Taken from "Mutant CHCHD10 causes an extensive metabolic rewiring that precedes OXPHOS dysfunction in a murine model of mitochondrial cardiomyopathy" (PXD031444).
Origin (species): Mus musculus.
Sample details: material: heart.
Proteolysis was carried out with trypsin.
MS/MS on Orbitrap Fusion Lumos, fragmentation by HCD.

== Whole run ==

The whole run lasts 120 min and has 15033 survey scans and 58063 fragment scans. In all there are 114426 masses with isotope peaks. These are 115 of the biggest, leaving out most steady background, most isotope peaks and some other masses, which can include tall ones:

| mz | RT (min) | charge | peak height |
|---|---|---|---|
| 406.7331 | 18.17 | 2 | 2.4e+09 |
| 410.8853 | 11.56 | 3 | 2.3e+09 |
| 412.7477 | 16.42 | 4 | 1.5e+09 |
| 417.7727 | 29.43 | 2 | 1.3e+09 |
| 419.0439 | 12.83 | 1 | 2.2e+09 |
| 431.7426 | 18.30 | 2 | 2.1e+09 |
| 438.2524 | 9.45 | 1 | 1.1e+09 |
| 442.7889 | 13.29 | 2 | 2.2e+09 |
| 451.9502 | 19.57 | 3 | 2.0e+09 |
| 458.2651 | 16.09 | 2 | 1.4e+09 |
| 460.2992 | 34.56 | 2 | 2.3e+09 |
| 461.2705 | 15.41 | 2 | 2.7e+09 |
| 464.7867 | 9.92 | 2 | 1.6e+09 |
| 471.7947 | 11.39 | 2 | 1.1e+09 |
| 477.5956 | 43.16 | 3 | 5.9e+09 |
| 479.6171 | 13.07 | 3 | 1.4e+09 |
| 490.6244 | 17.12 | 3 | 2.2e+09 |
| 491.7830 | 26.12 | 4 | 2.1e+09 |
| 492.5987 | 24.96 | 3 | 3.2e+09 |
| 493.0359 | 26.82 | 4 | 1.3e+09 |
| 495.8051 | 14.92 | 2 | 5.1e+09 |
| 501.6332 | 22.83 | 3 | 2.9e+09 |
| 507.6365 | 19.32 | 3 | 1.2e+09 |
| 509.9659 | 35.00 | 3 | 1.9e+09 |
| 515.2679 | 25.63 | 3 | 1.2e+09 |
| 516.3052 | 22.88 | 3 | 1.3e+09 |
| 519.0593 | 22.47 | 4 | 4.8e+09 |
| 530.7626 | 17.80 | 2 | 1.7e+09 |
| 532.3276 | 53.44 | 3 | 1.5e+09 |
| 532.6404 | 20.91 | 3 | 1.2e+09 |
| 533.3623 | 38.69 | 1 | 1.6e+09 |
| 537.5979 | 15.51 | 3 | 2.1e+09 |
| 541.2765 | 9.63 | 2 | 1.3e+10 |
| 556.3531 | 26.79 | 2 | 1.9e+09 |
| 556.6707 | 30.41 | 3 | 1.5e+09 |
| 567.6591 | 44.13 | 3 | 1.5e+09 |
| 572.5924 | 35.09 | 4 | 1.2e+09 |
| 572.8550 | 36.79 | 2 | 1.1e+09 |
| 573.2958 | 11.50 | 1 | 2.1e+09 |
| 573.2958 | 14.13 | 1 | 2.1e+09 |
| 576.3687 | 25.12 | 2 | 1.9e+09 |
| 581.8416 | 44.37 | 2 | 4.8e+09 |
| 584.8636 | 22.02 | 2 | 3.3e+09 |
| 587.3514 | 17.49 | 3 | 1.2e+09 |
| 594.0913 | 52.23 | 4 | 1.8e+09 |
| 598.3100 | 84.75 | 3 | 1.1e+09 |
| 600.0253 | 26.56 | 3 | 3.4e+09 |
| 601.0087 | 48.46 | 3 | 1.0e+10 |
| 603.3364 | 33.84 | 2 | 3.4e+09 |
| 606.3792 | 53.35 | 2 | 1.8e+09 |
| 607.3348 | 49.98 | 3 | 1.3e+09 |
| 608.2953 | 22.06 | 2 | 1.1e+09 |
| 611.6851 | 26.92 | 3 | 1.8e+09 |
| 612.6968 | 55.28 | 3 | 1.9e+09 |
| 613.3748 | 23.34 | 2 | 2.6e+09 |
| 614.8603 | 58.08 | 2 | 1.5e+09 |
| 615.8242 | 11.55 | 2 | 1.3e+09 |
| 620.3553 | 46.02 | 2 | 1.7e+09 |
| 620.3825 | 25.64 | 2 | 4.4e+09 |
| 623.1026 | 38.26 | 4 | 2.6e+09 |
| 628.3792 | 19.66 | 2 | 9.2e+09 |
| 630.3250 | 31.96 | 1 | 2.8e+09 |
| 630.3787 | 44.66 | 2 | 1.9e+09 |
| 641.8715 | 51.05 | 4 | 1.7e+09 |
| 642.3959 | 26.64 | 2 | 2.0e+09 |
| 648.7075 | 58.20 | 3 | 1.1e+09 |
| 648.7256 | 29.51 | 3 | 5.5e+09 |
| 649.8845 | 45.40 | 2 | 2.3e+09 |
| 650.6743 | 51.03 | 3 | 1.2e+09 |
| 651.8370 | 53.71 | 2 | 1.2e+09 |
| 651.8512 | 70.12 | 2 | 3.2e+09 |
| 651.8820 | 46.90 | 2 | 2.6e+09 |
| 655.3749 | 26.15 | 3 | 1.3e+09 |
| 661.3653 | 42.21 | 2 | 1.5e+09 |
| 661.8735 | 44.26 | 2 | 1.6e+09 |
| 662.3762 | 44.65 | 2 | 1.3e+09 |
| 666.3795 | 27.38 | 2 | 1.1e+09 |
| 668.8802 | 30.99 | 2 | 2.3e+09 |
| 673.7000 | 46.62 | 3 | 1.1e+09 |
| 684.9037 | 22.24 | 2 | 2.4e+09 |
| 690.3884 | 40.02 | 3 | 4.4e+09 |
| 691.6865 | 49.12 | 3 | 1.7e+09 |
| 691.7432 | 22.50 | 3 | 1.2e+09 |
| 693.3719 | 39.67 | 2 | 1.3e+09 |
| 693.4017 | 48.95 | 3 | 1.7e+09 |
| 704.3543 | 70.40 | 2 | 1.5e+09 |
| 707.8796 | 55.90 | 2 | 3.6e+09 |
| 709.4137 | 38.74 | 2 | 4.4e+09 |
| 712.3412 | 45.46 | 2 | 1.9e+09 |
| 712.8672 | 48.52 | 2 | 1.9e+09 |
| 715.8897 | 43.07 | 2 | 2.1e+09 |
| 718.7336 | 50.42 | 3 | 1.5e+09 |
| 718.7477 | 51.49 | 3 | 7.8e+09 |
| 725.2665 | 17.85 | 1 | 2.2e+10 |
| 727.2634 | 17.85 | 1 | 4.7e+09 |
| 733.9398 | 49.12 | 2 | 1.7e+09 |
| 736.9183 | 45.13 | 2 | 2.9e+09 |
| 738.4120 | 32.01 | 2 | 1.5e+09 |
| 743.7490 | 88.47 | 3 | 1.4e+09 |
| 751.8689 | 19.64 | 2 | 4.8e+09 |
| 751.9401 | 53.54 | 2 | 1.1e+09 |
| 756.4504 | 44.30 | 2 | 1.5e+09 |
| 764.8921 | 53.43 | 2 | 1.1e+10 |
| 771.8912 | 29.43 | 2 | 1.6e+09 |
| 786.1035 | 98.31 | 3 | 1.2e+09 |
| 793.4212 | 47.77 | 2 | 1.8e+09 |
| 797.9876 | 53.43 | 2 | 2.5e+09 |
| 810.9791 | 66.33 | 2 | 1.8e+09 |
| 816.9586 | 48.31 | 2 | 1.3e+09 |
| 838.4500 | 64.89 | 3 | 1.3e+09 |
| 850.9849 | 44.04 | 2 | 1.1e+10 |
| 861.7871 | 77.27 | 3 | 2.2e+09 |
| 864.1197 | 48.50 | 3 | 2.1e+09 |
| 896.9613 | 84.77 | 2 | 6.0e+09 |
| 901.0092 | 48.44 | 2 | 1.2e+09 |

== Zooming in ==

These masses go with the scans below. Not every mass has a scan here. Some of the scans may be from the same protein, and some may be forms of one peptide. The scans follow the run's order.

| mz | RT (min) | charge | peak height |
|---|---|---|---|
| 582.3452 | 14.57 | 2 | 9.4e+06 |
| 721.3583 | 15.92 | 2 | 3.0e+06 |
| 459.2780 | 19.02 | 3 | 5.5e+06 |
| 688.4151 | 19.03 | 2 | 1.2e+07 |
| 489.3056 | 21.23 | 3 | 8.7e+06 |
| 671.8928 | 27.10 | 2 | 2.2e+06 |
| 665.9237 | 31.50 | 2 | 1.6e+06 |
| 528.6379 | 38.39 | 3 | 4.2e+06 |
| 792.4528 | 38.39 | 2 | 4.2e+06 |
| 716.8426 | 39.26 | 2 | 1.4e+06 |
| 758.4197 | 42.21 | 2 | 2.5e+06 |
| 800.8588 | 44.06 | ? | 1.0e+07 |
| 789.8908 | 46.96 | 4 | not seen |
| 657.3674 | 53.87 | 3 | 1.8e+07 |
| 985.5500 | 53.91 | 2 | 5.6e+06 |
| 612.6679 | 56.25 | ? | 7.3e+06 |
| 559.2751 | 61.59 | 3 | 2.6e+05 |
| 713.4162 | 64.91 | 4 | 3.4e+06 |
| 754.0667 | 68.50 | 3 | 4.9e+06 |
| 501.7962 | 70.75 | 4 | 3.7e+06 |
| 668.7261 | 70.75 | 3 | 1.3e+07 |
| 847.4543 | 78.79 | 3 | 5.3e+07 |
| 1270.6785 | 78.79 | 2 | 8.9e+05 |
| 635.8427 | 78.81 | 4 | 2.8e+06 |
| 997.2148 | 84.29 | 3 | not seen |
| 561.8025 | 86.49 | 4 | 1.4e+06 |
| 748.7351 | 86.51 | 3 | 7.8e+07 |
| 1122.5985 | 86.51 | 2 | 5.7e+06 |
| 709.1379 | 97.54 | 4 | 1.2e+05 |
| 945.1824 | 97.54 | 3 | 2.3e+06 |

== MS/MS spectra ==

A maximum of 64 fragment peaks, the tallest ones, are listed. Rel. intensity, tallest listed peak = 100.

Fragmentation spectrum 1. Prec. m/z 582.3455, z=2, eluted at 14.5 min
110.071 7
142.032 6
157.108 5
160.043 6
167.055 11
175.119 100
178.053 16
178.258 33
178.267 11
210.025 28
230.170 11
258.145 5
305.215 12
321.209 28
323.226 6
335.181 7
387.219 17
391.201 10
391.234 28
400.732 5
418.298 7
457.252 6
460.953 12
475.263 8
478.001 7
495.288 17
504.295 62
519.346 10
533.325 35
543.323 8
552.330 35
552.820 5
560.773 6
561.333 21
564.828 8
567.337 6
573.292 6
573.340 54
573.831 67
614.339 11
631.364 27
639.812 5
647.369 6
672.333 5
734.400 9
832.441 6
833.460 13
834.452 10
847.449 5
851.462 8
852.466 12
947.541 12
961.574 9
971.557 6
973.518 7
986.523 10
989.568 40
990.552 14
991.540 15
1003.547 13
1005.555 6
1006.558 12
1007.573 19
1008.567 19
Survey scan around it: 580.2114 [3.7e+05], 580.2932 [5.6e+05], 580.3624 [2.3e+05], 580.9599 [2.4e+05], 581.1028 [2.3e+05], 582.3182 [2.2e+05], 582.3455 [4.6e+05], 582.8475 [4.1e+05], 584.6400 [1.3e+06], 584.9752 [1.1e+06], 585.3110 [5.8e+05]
Annotated peaks:
  175.119 y1
  631.364 y5
  418.298 b1
  533.325 b2
  647.369 b3
  734.400 b4
  833.460 b5
  989.568 b6
  495.288 b6^2
  157.108 y1-18
  614.339 y5-17
  971.557 b6-18
  961.574 a6
  573.340 precursor-18^2
  573.831 precursor-17^2
  457.252 int(NSVR)
  305.215 cleaved tag
Proposed sequence: (tmtpro)-LDNSVRR
How sure: 45%
From: Leucine-rich PPR motif-containing protein, mitochondrial (Lrpprc, Q6PB66), if the peptide is right

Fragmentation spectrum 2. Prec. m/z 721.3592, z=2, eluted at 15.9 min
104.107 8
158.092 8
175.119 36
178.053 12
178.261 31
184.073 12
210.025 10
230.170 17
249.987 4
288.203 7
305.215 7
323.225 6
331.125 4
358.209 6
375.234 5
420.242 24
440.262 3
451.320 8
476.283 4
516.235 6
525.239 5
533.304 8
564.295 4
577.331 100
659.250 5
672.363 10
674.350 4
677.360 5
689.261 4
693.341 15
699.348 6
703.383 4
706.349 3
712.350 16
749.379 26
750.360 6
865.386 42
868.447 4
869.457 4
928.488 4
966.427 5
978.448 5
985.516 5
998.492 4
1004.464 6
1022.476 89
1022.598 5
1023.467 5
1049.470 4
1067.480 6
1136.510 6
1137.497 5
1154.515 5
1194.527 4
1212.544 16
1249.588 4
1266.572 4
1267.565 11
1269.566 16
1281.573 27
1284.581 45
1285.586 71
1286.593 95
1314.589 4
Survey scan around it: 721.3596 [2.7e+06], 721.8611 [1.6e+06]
Annotated peaks:
  175.119 y1
  288.203 y2
  375.234 y3
  476.283 y4
  577.331 y5
  749.379 y7
  1022.476 y10
  420.242 b1
  564.295 b3
  693.341 b4
  750.360 b5
  865.386 b6
  966.427 b7
  1067.480 b8
  1154.515 b9
  158.092 y1-17
  358.209 y3-17
  674.350 y6-18
  1004.464 y10-18
  1049.470 b8-18
  1136.510 b9-18
  1249.588 b10-18
  712.350 precursor-18^2
  331.125 int(SGEG)
  305.215 cleaved tag
Proposed sequence: (tmtpro)-DSGEGDTTSLR
How sure: 99%
From: Ankyrin-1 (Ank1, Q02357)

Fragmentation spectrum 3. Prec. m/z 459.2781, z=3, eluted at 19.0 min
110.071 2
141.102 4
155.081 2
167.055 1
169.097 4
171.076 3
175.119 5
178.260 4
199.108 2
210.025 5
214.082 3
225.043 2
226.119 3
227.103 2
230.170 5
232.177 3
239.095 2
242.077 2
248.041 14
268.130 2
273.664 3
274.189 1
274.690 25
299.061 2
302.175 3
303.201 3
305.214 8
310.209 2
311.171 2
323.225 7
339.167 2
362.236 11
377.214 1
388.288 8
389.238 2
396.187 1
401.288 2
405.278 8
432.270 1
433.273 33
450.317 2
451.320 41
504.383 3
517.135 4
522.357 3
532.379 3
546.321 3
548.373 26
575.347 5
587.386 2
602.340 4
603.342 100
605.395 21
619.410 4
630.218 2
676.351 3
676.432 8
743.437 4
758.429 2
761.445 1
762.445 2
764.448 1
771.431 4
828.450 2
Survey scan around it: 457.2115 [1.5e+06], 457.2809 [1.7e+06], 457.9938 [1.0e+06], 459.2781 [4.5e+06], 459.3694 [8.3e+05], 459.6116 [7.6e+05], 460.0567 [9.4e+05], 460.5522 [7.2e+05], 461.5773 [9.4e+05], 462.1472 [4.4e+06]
Annotated peaks:
  451.320 y1
  548.373 y2
  274.690 y2^2
  605.395 y3
  303.201 y3^2
  362.236 b1
  433.273 b2
  771.431 b6
  828.450 b7
  587.386 y3-18
  405.278 a2
  743.437 a6
  226.119 int(APG)
  339.167 int(PGSP)
  396.187 int(PGSPG)
  305.214 cleaved tag
Proposed sequence: (tmtpro)-GAPGSPGPK(tmtpro)
How sure: 90%
From: Collagen alpha-1(XXIV) chain (Col24a1, Q30D77)

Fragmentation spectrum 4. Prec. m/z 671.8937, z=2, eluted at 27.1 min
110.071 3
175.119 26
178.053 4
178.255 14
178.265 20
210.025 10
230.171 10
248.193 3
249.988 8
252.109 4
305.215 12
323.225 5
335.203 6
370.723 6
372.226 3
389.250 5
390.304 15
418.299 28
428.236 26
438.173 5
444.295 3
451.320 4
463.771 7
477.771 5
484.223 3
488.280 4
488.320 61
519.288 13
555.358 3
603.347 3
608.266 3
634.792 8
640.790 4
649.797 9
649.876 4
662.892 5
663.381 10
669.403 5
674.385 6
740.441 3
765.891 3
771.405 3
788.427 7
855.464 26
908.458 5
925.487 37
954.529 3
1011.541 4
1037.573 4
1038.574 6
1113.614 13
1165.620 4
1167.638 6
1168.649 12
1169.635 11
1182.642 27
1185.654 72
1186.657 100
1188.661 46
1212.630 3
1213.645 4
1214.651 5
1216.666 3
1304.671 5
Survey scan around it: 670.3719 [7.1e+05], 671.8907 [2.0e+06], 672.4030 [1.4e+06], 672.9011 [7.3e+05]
Annotated peaks:
  175.119 y1
  389.250 y3
  488.320 y4
  603.347 y5
  674.385 y6
  788.427 y7
  925.487 y8
  418.299 b1
  555.358 b2
  669.403 b3
  740.441 b4
  370.723 b4^2
  855.464 b5
  428.236 b5^2
  954.529 b6
  477.771 b6^2
  372.226 y3-17
  771.405 y7-17
  908.458 y8-17
  1037.573 b7-18
  519.288 b7-18^2
  390.304 a1
  662.892 precursor-18^2
  663.381 precursor-17^2
  252.109 int(HN)
  438.173 int(HNAD)
  110.071 H immonium
  305.215 cleaved tag
Proposed sequence: (tmtpro)-IHNADVTLR
How sure: 99%
From: Developmentally-regulated GTP-binding protein 1 (Drg1, P32233)

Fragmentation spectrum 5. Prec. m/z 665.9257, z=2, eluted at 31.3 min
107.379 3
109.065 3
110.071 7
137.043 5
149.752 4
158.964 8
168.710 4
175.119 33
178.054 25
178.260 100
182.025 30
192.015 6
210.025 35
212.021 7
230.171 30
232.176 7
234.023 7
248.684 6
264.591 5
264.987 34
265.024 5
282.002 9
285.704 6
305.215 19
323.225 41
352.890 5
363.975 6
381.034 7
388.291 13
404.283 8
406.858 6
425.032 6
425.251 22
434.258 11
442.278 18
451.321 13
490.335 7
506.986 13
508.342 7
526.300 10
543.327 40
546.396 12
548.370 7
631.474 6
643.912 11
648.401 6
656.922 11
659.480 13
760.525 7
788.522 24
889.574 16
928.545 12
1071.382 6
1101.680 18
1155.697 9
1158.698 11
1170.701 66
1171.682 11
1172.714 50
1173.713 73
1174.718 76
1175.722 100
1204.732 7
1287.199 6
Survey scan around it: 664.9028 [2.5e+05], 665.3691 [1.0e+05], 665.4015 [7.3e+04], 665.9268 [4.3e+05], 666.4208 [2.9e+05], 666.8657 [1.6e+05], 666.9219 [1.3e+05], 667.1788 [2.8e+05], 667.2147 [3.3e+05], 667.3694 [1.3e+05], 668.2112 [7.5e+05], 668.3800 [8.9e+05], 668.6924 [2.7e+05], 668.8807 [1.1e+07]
Annotated peaks:
  175.119 y1
  442.278 y4
  543.327 y5
  546.396 b2
  659.480 b3
  788.522 b4
  889.574 b5
  425.251 y4-17
  526.300 y5-17
  760.525 a4
  656.922 precursor-18^2
  305.215 cleaved tag
Proposed sequence: K(tmtpro)IIETPGIR
How sure: 75%
From: Leucine-rich PPR motif-containing protein, mitochondrial (Lrpprc, Q6PB66), if the peptide is right

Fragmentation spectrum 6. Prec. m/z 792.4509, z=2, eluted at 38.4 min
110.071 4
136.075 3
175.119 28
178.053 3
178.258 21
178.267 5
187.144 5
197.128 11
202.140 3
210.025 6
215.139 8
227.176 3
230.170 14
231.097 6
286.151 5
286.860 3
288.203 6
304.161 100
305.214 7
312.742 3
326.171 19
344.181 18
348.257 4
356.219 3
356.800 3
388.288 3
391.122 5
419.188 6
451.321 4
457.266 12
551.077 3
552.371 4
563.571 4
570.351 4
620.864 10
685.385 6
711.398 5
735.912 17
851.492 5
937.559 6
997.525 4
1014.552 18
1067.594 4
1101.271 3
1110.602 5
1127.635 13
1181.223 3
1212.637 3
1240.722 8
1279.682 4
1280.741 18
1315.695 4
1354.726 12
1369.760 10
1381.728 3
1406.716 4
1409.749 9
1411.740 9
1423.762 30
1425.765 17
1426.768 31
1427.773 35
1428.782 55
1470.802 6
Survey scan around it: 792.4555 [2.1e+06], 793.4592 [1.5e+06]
Annotated peaks:
  175.119 y1
  304.161 y2
  419.188 y3
  851.492 y4
  1014.552 y5
  1127.635 y6
  1240.722 y7
  620.864 y7^2
  1369.760 y8
  685.385 y8^2
  1470.802 y9
  735.912 y9^2
  215.139 b2
  344.181 b3
  457.266 b4
  570.351 b5
  1280.741 b8
  286.151 y2-18
  997.525 y5-17
  1110.602 y6-17
  197.128 b2-18
  326.171 b3-18
  187.144 a2
  227.176 int(LL)
  231.097 int(TE)
  356.219 int(ELL)
  711.398 int(YK(tmtpro)D)
  136.075 Y immonium
  305.214 cleaved tag
Proposed sequence: ITELLYK(tmtpro)DER
How sure: 99%
From: Leucine-rich PPR motif-containing protein, mitochondrial (Lrpprc, Q6PB66)

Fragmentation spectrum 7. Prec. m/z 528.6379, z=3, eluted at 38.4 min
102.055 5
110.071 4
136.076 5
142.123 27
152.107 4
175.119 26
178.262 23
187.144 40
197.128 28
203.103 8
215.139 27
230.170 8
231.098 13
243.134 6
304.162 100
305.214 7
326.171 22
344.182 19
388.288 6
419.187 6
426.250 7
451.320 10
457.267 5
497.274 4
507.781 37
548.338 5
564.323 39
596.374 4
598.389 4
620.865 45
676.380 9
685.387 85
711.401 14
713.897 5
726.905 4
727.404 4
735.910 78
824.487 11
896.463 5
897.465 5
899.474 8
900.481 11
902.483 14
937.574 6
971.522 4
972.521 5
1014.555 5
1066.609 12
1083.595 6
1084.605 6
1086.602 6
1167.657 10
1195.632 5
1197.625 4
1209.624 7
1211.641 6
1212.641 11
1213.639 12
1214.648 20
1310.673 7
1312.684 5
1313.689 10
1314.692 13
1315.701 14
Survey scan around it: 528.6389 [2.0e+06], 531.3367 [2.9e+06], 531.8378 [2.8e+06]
Same neutral mass as scan 6, in a different charge state and at about the same time. Recurring here: that scan's b4, y1, y2, y3, y5, y7^2, y8^2 and y9^2.
Annotated peaks:
  175.119 y1
  304.162 y2
  419.187 y3
  426.250 y4^2
  1014.555 y5
  507.781 y5^2
  564.323 y6^2
  620.865 y7^2
  685.387 y8^2
  735.910 y9^2
  215.139 b2
  344.182 b3
  457.267 b4
  676.380 y8-18^2
  726.905 y9-18^2
  727.404 y9-17^2
  197.128 b2-18
  326.171 b3-18
  187.144 a2
  203.103 int(TE-28)
  231.098 int(TE)
  243.134 int(EL)
  548.338 int(K(tmtpro)D)
  596.374 int(YK(tmtpro))
  711.401 int(YK(tmtpro)D)
  824.487 int(LYK(tmtpro)D)
  102.055 E immonium
  136.076 Y immonium
  305.214 cleaved tag
Proposed sequence: ITELLYK(tmtpro)DER
How sure: 99%
From: Leucine-rich PPR motif-containing protein, mitochondrial (Lrpprc, Q6PB66)

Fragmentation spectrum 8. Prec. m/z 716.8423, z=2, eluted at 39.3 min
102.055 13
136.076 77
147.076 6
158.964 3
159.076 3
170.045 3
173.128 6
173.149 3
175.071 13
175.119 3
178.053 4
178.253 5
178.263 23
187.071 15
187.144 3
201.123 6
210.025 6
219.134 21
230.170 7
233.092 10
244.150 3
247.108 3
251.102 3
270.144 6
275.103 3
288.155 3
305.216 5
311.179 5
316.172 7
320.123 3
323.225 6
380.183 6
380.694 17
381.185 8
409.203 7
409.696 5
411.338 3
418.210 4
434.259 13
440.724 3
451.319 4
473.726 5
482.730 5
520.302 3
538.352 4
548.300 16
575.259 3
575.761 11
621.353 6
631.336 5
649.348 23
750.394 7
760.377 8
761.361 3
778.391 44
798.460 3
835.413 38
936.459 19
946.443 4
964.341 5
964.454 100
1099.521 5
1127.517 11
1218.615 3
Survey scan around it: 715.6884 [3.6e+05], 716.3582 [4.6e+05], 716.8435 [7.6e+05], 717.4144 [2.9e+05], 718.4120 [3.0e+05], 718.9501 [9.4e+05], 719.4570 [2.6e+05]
Annotated peaks:
  219.134 y2
  434.259 b1
  548.300 b2
  649.348 b3
  778.391 b4
  835.413 b5
  964.454 b6
  1127.517 b7
  201.123 y2-18
  288.155 y3-18
  631.336 b3-18
  760.377 b4-18
  761.361 b4-17
  946.443 b6-18
  520.302 a2
  621.353 a3
  750.394 a4
  936.459 a6
  1099.521 a7
  147.076 int(SS-28)
  159.076 int(EG-28)
  175.071 int(SS)
  187.071 int(EG)
  233.092 int(YS-18)
  251.102 int(YS)
  102.055 E immonium
  136.076 Y immonium
  305.216 cleaved tag
Proposed sequence: (tmtpro)-ENTEGEYSSL
How sure: 99%
From: Isocitrate dehydrogenase [NAD] subunit gamma 1, mitochondrial (Idh3g, P70404)

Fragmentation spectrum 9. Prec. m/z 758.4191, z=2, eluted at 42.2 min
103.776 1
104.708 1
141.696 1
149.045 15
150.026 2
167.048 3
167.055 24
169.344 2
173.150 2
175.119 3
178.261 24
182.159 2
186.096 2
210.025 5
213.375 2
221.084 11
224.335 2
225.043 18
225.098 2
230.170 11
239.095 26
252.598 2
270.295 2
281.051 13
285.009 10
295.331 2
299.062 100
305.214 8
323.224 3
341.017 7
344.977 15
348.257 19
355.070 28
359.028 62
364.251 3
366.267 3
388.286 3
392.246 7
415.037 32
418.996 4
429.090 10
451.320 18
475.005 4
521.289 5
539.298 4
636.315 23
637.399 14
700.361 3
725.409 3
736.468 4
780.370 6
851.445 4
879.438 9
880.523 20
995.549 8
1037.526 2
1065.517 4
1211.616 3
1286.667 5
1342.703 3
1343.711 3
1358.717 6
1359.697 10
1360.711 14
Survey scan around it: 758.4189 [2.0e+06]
Annotated peaks:
  451.320 y1
  637.399 y2
  736.468 y3
  880.523 y5
  995.549 y6
  392.246 b1
  521.289 b2
  636.315 b3
  780.370 b5
  879.438 b6
  1065.517 b7
  364.251 a1
  851.445 a6
  1037.526 a7
  305.214 cleaved tag
Proposed sequence: (tmtpro)-SEN(deam)GSVWK(tmtpro)
How sure: 99%
From: Ankyrin-1 (Ank1, Q02357)

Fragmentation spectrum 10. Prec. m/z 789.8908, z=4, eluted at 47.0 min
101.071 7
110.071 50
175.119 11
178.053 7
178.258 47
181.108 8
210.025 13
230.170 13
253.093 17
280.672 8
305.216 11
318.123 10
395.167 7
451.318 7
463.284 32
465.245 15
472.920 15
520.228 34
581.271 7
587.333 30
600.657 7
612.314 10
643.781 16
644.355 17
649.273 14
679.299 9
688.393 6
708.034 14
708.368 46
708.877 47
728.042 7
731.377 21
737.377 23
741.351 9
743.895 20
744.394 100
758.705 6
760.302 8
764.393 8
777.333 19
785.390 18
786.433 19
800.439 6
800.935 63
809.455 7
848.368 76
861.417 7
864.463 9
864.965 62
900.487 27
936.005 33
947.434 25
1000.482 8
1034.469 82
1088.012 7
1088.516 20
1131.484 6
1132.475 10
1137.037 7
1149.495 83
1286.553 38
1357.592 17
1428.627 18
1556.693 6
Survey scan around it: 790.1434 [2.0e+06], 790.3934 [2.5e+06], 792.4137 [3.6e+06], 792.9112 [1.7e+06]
Annotated peaks:
  175.119 y1
  520.228 y4
  649.273 y5
  777.333 y6
  848.368 y7
  947.434 y8
  1034.469 y9
  1149.495 y10
  1286.553 y11
  643.781 y11^2
  1357.592 y12
  679.299 y12^2
  1428.627 y13
  1556.693 y14
  465.245 b1
  612.314 b2
  741.351 b3
  587.333 b4^2
  644.355 b5^2
  708.877 b6^2
  744.394 b7^2
  800.935 b8^2
  864.965 b9^2
  900.487 b10^2
  936.005 b11^2
  708.368 b13^3
  737.377 b14^3
  318.123 y2-17
  760.302 y6-17
  1131.484 y10-18
  1132.475 y10-17
  785.390 precursor-18^4
  253.093 int(HD)
  395.167 int(AAHD)
  101.071 Q immonium
  110.071 H immonium
  305.216 cleaved tag
Proposed sequence: (tmtpro)-C(cam)FEK(tmtpro)NEAIQAAHDSVAQEGQC(cam)R
How sure: 99%
From: Ubiquitin carboxyl-terminal hydrolase isozyme L1 (Uchl1, Q9R0P9)

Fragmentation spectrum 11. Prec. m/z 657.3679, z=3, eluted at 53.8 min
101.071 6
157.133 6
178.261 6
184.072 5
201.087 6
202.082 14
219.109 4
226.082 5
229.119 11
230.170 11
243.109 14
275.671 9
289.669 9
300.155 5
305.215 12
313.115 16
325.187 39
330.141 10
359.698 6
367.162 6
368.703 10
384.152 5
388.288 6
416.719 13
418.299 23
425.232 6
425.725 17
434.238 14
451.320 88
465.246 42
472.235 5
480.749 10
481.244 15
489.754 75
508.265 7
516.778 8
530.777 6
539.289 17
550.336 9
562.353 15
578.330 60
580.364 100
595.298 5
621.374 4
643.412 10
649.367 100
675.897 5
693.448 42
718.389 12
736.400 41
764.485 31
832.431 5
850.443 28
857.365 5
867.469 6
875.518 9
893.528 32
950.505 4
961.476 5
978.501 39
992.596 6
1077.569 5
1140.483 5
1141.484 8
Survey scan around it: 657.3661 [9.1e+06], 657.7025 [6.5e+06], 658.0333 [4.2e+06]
Annotated peaks:
  451.320 y1
  580.364 y2
  693.448 y3
  764.485 y4
  893.528 y5
  992.596 y6
  465.246 b1
  578.330 b2
  649.367 b3
  736.400 b4
  850.443 b5
  978.501 b6
  1077.569 b7
  562.353 y2-18
  875.518 y5-18
  718.389 b4-18
  832.431 b5-18
  961.476 b6-17
  550.336 a2
  621.374 a3
  950.505 a6
  184.072 int(SN-18)
  201.087 int(EA)
  202.082 int(SN)
  229.119 int(VE)
  243.109 int(NQ)
  300.155 int(VEA)
  330.141 int(SNQ)
  101.071 Q immonium
  305.215 cleaved tag
Proposed sequence: (tmtpro)-C(cam)IASNQVEALEK(tmtpro)
How sure: 99%
From: Leucine-rich PPR motif-containing protein, mitochondrial (Lrpprc, Q6PB66)

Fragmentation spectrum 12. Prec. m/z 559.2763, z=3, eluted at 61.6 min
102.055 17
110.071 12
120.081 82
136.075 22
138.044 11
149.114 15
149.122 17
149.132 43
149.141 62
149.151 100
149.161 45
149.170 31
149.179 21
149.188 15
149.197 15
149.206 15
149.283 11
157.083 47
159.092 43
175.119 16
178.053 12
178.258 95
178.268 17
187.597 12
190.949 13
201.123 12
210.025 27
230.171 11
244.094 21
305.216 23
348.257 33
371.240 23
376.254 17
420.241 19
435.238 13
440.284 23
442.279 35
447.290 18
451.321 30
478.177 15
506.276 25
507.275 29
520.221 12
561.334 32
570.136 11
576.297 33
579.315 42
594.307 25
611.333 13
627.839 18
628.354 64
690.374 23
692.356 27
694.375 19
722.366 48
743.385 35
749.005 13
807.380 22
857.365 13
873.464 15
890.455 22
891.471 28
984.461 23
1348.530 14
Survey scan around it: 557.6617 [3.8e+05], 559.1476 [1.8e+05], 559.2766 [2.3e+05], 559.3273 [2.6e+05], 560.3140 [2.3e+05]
Annotated peaks:
  175.119 y1
  435.238 y3
  506.276 y4
  692.356 y5
  807.380 y6
  420.241 b1
  507.275 b2
  594.307 b3
  722.366 b4
  984.461 b6
  371.240 y3-64
  442.279 y4-64
  628.354 y5-64
  743.385 y6-64
  890.455 y7-64
  576.297 b3-18
  520.221 int(FDWA)
  120.081 F immonium
  159.092 W immonium
  305.216 cleaved tag
Proposed sequence: (tmtpro)-N(deam)SSQFDWALM(ox)R
How sure: 99%
From: Leucine-rich PPR motif-containing protein, mitochondrial (Lrpprc, Q6PB66)

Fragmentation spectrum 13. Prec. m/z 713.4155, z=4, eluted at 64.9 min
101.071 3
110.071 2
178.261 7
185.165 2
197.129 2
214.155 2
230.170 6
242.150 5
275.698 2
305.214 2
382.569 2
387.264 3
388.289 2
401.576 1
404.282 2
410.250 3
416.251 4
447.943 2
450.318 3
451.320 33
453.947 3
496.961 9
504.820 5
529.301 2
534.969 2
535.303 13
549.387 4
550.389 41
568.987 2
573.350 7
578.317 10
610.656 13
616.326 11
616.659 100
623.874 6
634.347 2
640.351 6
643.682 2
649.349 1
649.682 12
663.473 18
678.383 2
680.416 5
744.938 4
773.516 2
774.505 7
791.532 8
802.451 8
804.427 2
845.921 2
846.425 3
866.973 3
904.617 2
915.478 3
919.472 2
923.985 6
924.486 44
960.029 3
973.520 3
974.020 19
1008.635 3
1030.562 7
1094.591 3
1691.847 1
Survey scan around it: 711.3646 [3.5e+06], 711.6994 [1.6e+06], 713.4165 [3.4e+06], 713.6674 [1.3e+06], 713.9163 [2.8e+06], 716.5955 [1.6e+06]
Annotated peaks:
  451.320 y1
  550.389 y2
  275.698 y2^2
  663.473 y3
  791.532 y4
  904.617 y5
  404.282 b1
  1008.635 b4
  504.820 b4^2
  573.350 b5^2
  382.569 b5^3
  623.874 b6^2
  416.251 b6^3
  680.416 b7^2
  453.947 b7^3
  744.938 b8^2
  496.961 b8^3
  802.451 b9^2
  535.303 b9^3
  866.973 b10^2
  578.317 b10^3
  924.486 b11^2
  616.659 b11^3
  974.020 b12^2
  649.682 b12^3
  1030.562 b13^2
  1094.591 b14^2
  773.516 y4-18
  774.505 y4-17
  915.478 b11-18^2
  214.155 int(IQ-28)
  242.150 int(IQ)
  101.071 Q immonium
  110.071 H immonium
  305.214 cleaved tag
Proposed sequence: (tmtpro)-VGK(tmtpro)DHTLEDEDVIQIVK(tmtpro)
How sure: 99%
From: Developmentally-regulated GTP-binding protein 1 (Drg1, P32233)

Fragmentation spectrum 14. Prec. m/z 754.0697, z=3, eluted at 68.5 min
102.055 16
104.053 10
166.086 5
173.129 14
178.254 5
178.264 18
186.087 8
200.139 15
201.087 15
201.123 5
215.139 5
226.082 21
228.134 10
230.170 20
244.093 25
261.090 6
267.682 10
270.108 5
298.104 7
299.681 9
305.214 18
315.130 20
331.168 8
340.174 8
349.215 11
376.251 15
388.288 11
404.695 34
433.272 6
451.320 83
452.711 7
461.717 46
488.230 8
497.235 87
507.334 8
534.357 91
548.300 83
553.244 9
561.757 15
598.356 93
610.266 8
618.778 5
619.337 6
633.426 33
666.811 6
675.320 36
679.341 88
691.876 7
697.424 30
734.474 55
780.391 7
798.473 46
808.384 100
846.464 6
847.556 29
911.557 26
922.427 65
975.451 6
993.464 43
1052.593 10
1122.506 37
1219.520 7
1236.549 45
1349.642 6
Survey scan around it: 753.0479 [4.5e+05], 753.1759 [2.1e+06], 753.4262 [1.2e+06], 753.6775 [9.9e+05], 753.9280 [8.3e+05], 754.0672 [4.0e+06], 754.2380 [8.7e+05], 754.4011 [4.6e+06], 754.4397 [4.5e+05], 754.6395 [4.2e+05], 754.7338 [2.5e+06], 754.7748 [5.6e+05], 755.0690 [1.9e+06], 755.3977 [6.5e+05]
Annotated peaks:
  451.320 y1
  598.356 y2
  299.681 y2^2
  697.424 y3
  349.215 y3^2
  798.473 y4
  911.557 y5
  376.251 b1
  433.272 b2
  548.300 b3
  679.341 b4
  808.384 b5
  922.427 b6
  993.464 b7
  1122.506 b8
  1236.549 b9
  1349.642 b10
  534.357 y2-64
  267.682 y2-64^2
  633.426 y3-64
  734.474 y4-64
  847.556 y5-64
  975.451 b7-18
  1219.520 b9-17
  780.391 a5
  173.129 int(TV-28)
  186.087 int(NA)
  200.139 int(NI-28)
  201.087 int(AE)
  201.123 int(TV)
  215.139 int(LT)
  226.082 int(EN-18)
  228.134 int(NI)
  244.093 int(EN)
  261.090 int(ME)
  315.130 int(ENA)
  102.055 E immonium
  104.053 M immonium
  305.214 cleaved tag
Proposed sequence: (tmtpro)-AGDMENAENILTVM(ox)K(tmtpro)
How sure: 99%
From: Leucine-rich PPR motif-containing protein, mitochondrial (Lrpprc, Q6PB66)

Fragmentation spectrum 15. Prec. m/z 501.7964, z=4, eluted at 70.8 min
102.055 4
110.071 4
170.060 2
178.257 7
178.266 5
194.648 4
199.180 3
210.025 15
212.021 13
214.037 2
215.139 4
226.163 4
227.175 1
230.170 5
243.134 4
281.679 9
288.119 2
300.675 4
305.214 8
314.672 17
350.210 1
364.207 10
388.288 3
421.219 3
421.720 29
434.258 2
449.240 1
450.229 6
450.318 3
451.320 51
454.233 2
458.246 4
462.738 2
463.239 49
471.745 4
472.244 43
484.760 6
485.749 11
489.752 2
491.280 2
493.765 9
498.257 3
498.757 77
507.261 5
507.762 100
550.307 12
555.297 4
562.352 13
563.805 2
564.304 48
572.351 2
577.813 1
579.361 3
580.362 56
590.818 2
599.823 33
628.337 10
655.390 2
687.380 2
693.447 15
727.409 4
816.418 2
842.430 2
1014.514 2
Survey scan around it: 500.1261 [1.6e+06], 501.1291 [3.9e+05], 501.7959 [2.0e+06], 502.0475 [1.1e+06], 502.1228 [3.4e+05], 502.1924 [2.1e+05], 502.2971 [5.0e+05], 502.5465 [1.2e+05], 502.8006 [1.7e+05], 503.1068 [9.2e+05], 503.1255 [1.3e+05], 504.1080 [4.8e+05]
Annotated peaks:
  451.320 y1
  226.163 y1^2
  580.362 y2
  693.447 y3
  434.258 b1
  491.280 b2
  628.337 b3
  314.672 b3^2
  727.409 b4
  364.207 b4^2
  842.430 b5
  421.720 b5^2
  472.244 b6^2
  1014.514 b7
  507.762 b7^2
  564.304 b8^2
  599.823 b9^2
  562.352 y2-18
  281.679 y2-18^2
  463.239 b6-18^2
  498.757 b7-18^2
  555.297 b8-18^2
  590.818 b9-18^2
  199.180 int(LL-28)
  215.139 int(LE-28)
  227.175 int(LL)
  243.134 int(LE)
  288.119 int(DTA)
  102.055 E immonium
  110.071 H immonium
  305.214 cleaved tag
Proposed sequence: (tmtpro)-EGHVDTALALLEK(tmtpro)
How sure: 99%
From: Ankyrin-1 (Ank1, Q02357)

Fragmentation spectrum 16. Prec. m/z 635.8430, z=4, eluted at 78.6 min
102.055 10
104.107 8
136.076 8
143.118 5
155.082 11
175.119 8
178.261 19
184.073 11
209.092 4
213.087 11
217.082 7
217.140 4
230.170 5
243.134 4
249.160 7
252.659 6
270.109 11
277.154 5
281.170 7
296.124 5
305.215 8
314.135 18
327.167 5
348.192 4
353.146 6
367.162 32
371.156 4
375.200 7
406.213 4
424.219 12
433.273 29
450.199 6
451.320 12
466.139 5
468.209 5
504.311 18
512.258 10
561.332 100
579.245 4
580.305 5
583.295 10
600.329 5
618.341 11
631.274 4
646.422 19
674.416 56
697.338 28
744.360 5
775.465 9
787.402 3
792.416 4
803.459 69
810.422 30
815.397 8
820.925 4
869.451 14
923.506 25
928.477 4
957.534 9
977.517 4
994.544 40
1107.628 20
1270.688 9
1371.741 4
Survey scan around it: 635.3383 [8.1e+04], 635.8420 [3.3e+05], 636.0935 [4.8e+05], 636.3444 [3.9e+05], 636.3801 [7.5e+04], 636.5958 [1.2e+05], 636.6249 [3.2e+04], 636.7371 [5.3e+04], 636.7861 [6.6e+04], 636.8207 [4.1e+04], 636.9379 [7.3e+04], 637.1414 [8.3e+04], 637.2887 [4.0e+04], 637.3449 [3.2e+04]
Annotated peaks:
  175.119 y1
  375.200 y3
  512.258 y4
  583.295 y5
  697.338 y6
  810.422 y7
  923.506 y8
  994.544 y9
  1107.628 y10
  1270.688 y11
  1371.741 y12
  792.416 y14^2
  820.925 y15^2
  869.451 y16^2
  433.273 b1
  504.311 b2
  561.332 b3
  674.416 b4
  803.459 b5
  957.534 b7
  977.517 y9-17
  646.422 a4
  775.465 a5
  155.082 int(PG)
  213.087 int(PD)
  217.082 int(DT)
  243.134 int(IE)
  249.160 int(YL-28)
  270.109 int(GPD)
  277.154 int(YL)
  296.124 int(PDT-18)
  314.135 int(PDT)
  348.192 int(YLA)
  367.162 int(PGPD)
  371.156 int(GPDT)
  468.209 int(PGPDT)
  631.274 int(PGPDTY)
  102.055 E immonium
  136.076 Y immonium
  305.215 cleaved tag
Proposed sequence: (tmtpro)-QAGIEPGPDTYLALLNAHAER
How sure: 99%
From: Leucine-rich PPR motif-containing protein, mitochondrial (Lrpprc, Q6PB66)

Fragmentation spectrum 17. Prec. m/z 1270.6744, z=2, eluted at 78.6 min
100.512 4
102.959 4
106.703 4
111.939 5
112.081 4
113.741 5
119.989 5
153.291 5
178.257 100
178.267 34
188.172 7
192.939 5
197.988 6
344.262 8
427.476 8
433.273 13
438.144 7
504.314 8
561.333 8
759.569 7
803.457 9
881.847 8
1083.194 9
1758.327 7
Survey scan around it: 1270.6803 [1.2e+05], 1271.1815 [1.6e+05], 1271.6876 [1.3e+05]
The same neutral mass as scan 16, in a different charge state and at about the same time. The peaks in common include that scan's b1, b2, b3 and b5.
Annotated peaks:
  433.273 b1
  504.314 b2
  561.333 b3
  803.457 b5
Proposed sequence: (tmtpro)-QAGIEPGPDTYLALLNAHAER
How sure: 60%
From: Leucine-rich PPR motif-containing protein, mitochondrial (Lrpprc, Q6PB66), if the peptide is right

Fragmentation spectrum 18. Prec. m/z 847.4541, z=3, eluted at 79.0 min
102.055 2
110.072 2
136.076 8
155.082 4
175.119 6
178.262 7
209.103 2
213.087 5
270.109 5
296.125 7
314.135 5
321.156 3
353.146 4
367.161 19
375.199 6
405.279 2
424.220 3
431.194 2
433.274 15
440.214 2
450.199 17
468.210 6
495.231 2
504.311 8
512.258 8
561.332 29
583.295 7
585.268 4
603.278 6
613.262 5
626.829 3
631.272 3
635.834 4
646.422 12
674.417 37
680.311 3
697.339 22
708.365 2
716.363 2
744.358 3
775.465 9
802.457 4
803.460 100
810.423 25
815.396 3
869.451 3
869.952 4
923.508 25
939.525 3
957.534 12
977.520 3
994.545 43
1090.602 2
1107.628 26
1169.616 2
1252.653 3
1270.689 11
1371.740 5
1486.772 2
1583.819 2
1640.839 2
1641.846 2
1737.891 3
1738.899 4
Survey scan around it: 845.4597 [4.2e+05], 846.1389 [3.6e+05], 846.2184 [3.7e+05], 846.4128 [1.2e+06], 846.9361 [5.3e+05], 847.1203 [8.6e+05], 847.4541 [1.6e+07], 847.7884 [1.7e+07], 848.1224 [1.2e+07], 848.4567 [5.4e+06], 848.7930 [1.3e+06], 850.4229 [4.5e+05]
The same neutral mass as scan 16, in a different charge state and at about the same time. The peaks in common include that scan's y6, y7, y8, y9, y10, y11, y12 and y16^2.
Annotated peaks:
  175.119 y1
  375.199 y3
  512.258 y4
  583.295 y5
  697.339 y6
  810.423 y7
  923.508 y8
  994.545 y9
  1107.628 y10
  1270.689 y11
  1371.740 y12
  1486.772 y13
  1583.819 y14
  1640.839 y15
  1737.891 y16
  869.451 y16^2
  433.274 b1
  504.311 b2
  561.332 b3
  674.417 b4
  803.460 b5
  957.534 b7
  1169.616 b9
  495.231 y4-17
  680.311 y6-17
  977.520 y9-17
  1090.602 y10-17
  939.525 b7-18
  1252.653 b10-18
  405.279 a1
  646.422 a4
  775.465 a5
  155.082 int(PG)
  209.103 int(AH)
  213.087 int(PD)
  270.109 int(GPD)
  296.125 int(PDT-18)
  314.135 int(PDT)
  367.161 int(PGPD)
  468.210 int(PGPDT)
  631.272 int(PGPDTY)
  102.055 E immonium
  110.072 H immonium
  136.076 Y immonium
  869.952 y16^2 isotope
  1641.846 y15 isotope
  1738.899 y16 isotope
Proposed sequence: (tmtpro)-QAGIEPGPDTYLALLNAHAER
How sure: 99%
From: Leucine-rich PPR motif-containing protein, mitochondrial (Lrpprc, Q6PB66)

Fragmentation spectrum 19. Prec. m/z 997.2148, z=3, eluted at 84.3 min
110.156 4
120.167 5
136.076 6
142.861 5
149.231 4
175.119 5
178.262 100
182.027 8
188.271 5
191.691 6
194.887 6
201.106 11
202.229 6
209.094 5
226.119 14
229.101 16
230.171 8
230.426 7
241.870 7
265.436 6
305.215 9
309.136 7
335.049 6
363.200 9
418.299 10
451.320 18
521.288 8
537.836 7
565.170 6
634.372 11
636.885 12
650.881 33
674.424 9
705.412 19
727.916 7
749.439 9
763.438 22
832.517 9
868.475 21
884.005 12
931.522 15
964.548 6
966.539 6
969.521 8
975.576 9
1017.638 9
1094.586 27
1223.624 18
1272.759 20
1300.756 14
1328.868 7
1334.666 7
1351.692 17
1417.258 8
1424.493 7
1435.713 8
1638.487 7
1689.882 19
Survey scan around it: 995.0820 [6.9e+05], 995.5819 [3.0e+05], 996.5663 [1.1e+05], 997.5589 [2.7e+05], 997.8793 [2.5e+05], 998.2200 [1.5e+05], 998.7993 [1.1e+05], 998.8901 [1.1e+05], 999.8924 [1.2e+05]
Annotated peaks:
  175.119 y1
  363.200 y3
  674.424 y6
  931.522 y8
  1094.586 y9
  1223.624 y10
  1351.692 y11
  1689.882 y15
  1017.638 b6
  537.836 b7^2
  1300.756 b9
  650.881 b9^2
  727.916 b11^2
  763.438 b12^2
  884.005 b14^2
  1334.666 y11-17
  1272.759 a9
  226.119 int(PGA)
  136.076 Y immonium
  305.215 cleaved tag
Proposed sequence: (tmtpro)-RITTIQGPEPGALQEYEQVLVSTR
How sure: 98%
From: Ankyrin-1 (Ank1, Q02357)

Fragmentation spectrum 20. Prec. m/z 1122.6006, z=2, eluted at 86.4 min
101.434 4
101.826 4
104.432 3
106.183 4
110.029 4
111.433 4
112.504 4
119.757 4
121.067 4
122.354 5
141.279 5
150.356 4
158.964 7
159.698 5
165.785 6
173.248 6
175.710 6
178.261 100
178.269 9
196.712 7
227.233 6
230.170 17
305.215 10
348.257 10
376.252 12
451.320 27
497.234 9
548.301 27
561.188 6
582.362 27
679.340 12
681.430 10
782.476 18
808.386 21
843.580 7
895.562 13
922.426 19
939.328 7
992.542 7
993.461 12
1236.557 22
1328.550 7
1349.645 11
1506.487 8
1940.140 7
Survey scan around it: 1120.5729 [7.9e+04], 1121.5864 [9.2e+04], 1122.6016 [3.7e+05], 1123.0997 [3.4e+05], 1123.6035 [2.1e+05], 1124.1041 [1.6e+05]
Compared with scan 14, this peptide measures about 16.00 Da lighter. Recurring here: scan 14's b3, b4, b5, b6, b7, b9, b10 and y1. Shifted by that mass: that scan's y2 to 582.362, y3 to 681.430, y4 to 782.476, y5 to 895.562.
Annotated peaks:
  451.320 y1
  582.362 y2
  681.430 y3
  782.476 y4
  895.562 y5
  376.252 b1
  548.301 b3
  679.340 b4
  808.386 b5
  922.426 b6
  993.461 b7
  1236.557 b9
  1349.645 b10
  348.257 a1
  305.215 cleaved tag
Proposed sequence: (tmtpro)-AGDMENAENILTVMK(tmtpro)
How sure: 99%
From: Leucine-rich PPR motif-containing protein, mitochondrial (Lrpprc, Q6PB66)

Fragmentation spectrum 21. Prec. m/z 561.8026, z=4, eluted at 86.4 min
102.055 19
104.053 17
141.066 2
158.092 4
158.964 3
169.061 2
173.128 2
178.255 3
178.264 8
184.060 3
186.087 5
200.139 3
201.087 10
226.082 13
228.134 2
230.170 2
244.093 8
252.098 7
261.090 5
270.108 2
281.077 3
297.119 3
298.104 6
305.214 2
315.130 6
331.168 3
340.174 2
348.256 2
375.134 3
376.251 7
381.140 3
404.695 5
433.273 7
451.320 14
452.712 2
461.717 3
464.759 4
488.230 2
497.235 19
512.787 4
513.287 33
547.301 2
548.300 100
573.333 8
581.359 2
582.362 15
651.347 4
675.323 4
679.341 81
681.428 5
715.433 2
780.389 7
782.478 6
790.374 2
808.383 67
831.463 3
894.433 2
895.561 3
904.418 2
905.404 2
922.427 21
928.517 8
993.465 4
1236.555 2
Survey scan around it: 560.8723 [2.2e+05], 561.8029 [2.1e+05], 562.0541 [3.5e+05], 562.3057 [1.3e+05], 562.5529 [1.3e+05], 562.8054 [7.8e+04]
Same neutral mass as scan 20, in a different charge state and at about the same time. Recurring here: scan 20's b6, b7, b9, y1, y2, y3, y4 and y5.
Annotated peaks:
  451.320 y1
  582.362 y2
  681.428 y3
  782.478 y4
  895.561 y5
  376.251 b1
  433.273 b2
  548.300 b3
  679.341 b4
  808.383 b5
  922.427 b6
  993.465 b7
  1236.555 b9
  790.374 b5-18
  904.418 b6-18
  905.404 b6-17
  348.256 a1
  651.347 a4
  780.389 a5
  894.433 a6
  158.092 int(NA-28)
  186.087 int(NA)
  200.139 int(NI-28)
  201.087 int(AE)
  226.082 int(EN-18)
  228.134 int(NI)
  244.093 int(EN)
  261.090 int(ME)
  297.119 int(ENA-18)
  315.130 int(ENA)
  375.134 int(MEN)
  102.055 E immonium
  104.053 M immonium
  305.214 cleaved tag
Proposed sequence: (tmtpro)-AGDMENAENILTVMK(tmtpro)
How sure: 99%
From: Leucine-rich PPR motif-containing protein, mitochondrial (Lrpprc, Q6PB66)

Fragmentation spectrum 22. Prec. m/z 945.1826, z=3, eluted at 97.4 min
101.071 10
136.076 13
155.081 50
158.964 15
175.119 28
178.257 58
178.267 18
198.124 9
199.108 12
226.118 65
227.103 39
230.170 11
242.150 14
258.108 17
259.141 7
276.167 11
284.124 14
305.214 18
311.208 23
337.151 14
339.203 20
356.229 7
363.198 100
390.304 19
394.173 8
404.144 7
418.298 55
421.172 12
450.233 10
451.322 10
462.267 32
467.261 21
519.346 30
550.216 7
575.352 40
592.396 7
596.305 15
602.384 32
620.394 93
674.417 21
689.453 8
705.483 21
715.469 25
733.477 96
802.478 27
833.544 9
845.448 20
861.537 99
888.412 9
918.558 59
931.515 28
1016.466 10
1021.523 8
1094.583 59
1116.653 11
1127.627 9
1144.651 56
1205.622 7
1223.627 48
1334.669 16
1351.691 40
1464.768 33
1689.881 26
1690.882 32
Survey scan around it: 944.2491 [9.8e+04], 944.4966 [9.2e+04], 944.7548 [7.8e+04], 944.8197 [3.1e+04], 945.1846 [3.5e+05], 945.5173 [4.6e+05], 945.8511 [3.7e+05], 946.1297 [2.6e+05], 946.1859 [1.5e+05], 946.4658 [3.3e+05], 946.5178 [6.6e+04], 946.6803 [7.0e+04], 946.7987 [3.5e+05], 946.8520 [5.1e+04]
Against scan 19, this peptide measures about 156.10 Da lighter. Shared peaks include scan 19's y1, y3, y6, y8, y9, y10, y11 and y15. Shifted by that mass: scan 19's b6 to 861.537 (b5 here), b9 to 1144.651 (b8 here).
Annotated peaks:
  175.119 y1
  276.167 y2
  363.198 y3
  462.267 y4
  575.352 y5
  674.417 y6
  802.478 y7
  931.515 y8
  1094.583 y9
  1223.627 y10
  1351.691 y11
  1464.768 y12
  1689.881 y15
  845.448 y15^2
  418.298 b1
  519.346 b2
  620.394 b3
  733.477 b4
  861.537 b5
  918.558 b6
  1144.651 b8
  259.141 y2-17
  1205.622 y10-18
  1334.669 y11-17
  602.384 b3-18
  715.469 b4-18
  1127.627 b8-17
  390.304 a1
  592.396 a3
  705.483 a4
  833.544 a5
  1116.653 a8
  155.081 int(GP)
  199.108 int(PE-28)
  226.118 int(PGA)
  227.103 int(PE)
  242.150 int(IQ)
  258.108 int(QE)
  284.124 int(GPE)
  339.203 int(PGAL)
  421.172 int(QEY)
  467.261 int(PGALQ)
  550.216 int(QEYE)
  596.305 int(PGALQE)
  101.071 Q immonium
  136.076 Y immonium
  305.214 cleaved tag
  1690.882 y15 isotope
Proposed sequence: (tmtpro)-ITTIQGPEPGALQEYEQVLVSTR
How sure: 99%
From: Ankyrin-1 (Ank1, Q02357)

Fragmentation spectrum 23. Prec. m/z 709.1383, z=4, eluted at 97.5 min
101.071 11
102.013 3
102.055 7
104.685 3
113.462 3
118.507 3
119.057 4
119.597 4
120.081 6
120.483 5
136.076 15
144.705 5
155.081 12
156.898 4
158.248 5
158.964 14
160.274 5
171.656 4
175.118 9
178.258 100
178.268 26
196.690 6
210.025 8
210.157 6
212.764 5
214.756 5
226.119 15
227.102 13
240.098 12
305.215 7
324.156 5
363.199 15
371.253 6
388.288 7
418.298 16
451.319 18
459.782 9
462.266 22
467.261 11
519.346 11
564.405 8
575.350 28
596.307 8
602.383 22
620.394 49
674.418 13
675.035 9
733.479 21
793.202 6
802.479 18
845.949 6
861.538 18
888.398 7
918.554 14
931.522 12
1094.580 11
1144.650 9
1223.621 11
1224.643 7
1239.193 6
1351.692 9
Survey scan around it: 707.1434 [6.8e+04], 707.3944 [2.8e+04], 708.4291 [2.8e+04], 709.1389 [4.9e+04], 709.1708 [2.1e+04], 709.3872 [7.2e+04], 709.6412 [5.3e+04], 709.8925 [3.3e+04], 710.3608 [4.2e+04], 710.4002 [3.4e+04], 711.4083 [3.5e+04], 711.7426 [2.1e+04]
Same neutral mass as scan 22, at another charge and at about the same time. Shared peaks include that scan's y4, y5, y6, y7, y8, y9, y10 and y11.
Annotated peaks:
  175.118 y1
  363.199 y3
  462.266 y4
  575.350 y5
  674.418 y6
  802.479 y7
  931.522 y8
  1094.580 y9
  1223.621 y10
  1351.692 y11
  418.298 b1
  519.346 b2
  620.394 b3
  733.479 b4
  861.538 b5
  918.554 b6
  1144.650 b8
  602.383 b3-18
  155.081 int(GP)
  226.119 int(PGA)
  227.102 int(PE)
  324.156 int(PEP)
  467.261 int(PGALQ)
  596.307 int(PGALQE)
  101.071 Q immonium
  102.055 E immonium
  136.076 Y immonium
  305.215 cleaved tag
Proposed sequence: (tmtpro)-ITTIQGPEPGALQEYEQVLVSTR
How sure: 99%
From: Ankyrin-1 (Ank1, Q02357)

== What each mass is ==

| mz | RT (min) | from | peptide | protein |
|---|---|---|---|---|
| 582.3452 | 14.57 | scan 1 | (tmtpro)-LDNSVRR (only a guess) | Lrpprc, if the peptide is right |
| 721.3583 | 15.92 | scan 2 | (tmtpro)-DSGEGDTTSLR | Ank1 |
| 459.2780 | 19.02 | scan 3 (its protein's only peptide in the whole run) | (tmtpro)-GAPGSPGPK(tmtpro) | Col24a1 (rests on one peptide) |
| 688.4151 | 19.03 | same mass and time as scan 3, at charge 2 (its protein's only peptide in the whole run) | (tmtpro)-GAPGSPGPK(tmtpro) | Col24a1 (rests on one peptide) |
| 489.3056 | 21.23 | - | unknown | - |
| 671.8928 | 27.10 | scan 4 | (tmtpro)-IHNADVTLR | Drg1 |
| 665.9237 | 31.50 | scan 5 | K(tmtpro)IIETPGIR (uncertain) | Lrpprc, if the peptide is right |
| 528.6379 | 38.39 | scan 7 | ITELLYK(tmtpro)DER | Lrpprc |
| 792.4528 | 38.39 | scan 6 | ITELLYK(tmtpro)DER | Lrpprc |
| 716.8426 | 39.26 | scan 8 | (tmtpro)-ENTEGEYSSL | Idh3g |
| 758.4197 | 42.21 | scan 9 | (tmtpro)-SEN(deam)GSVWK(tmtpro) | Ank1 |
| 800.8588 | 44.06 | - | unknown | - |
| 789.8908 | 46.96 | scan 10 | (tmtpro)-C(cam)FEK(tmtpro)NEAIQAAHDSVAQEGQC(cam)R | Uchl1 |
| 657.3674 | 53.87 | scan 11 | (tmtpro)-C(cam)IASNQVEALEK(tmtpro) | Lrpprc |
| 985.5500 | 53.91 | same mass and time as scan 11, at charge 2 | (tmtpro)-C(cam)IASNQVEALEK(tmtpro) | Lrpprc |
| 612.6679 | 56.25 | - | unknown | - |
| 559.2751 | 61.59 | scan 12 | (tmtpro)-N(deam)SSQFDWALM(ox)R | Lrpprc |
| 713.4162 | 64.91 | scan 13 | (tmtpro)-VGK(tmtpro)DHTLEDEDVIQIVK(tmtpro) | Drg1 |
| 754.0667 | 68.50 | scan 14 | (tmtpro)-AGDMENAENILTVM(ox)K(tmtpro) | Lrpprc |
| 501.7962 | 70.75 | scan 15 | (tmtpro)-EGHVDTALALLEK(tmtpro) | Ank1 |
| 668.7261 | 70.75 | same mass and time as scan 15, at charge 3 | (tmtpro)-EGHVDTALALLEK(tmtpro) | Ank1 |
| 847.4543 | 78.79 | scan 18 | (tmtpro)-QAGIEPGPDTYLALLNAHAER | Lrpprc |
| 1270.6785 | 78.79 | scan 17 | (tmtpro)-QAGIEPGPDTYLALLNAHAER (uncertain) | Lrpprc, if the peptide is right |
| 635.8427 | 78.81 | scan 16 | (tmtpro)-QAGIEPGPDTYLALLNAHAER | Lrpprc |
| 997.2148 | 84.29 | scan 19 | (tmtpro)-RITTIQGPEPGALQEYEQVLVSTR | Ank1 |
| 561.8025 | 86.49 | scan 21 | (tmtpro)-AGDMENAENILTVMK(tmtpro) | Lrpprc |
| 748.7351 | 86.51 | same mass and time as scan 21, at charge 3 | (tmtpro)-AGDMENAENILTVMK(tmtpro) | Lrpprc |
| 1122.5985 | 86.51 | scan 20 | (tmtpro)-AGDMENAENILTVMK(tmtpro) | Lrpprc |
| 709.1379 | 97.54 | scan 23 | (tmtpro)-ITTIQGPEPGALQEYEQVLVSTR | Ank1 |
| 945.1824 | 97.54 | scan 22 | (tmtpro)-ITTIQGPEPGALQEYEQVLVSTR | Ank1 |

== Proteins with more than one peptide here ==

- Scans 2, 9, 15, 19, 22 and 23: 5 peptides of Ankyrin-1 (Ank1, Q02357). These scans cover residues 509-521, 1007-1014, 1157-1167 and 1724-1747 of its 1862 residues.
- Scans 4 and 13: 2 peptides of Developmentally-regulated GTP-binding protein 1 (Drg1, P32233). These scans cover residues 214-222 and 350-366 of its 367 residues.
- Scans 6, 7, 11, 12, 14, 16, 18, 20 and 21: 5 peptides of Leucine-rich PPR motif-containing protein, mitochondrial (Lrpprc, Q6PB66). These scans cover residues 78-88, 244-279, 559-568 and 929-940 of its 1392 residues. Scans 1, 5 and 17 may belong here too.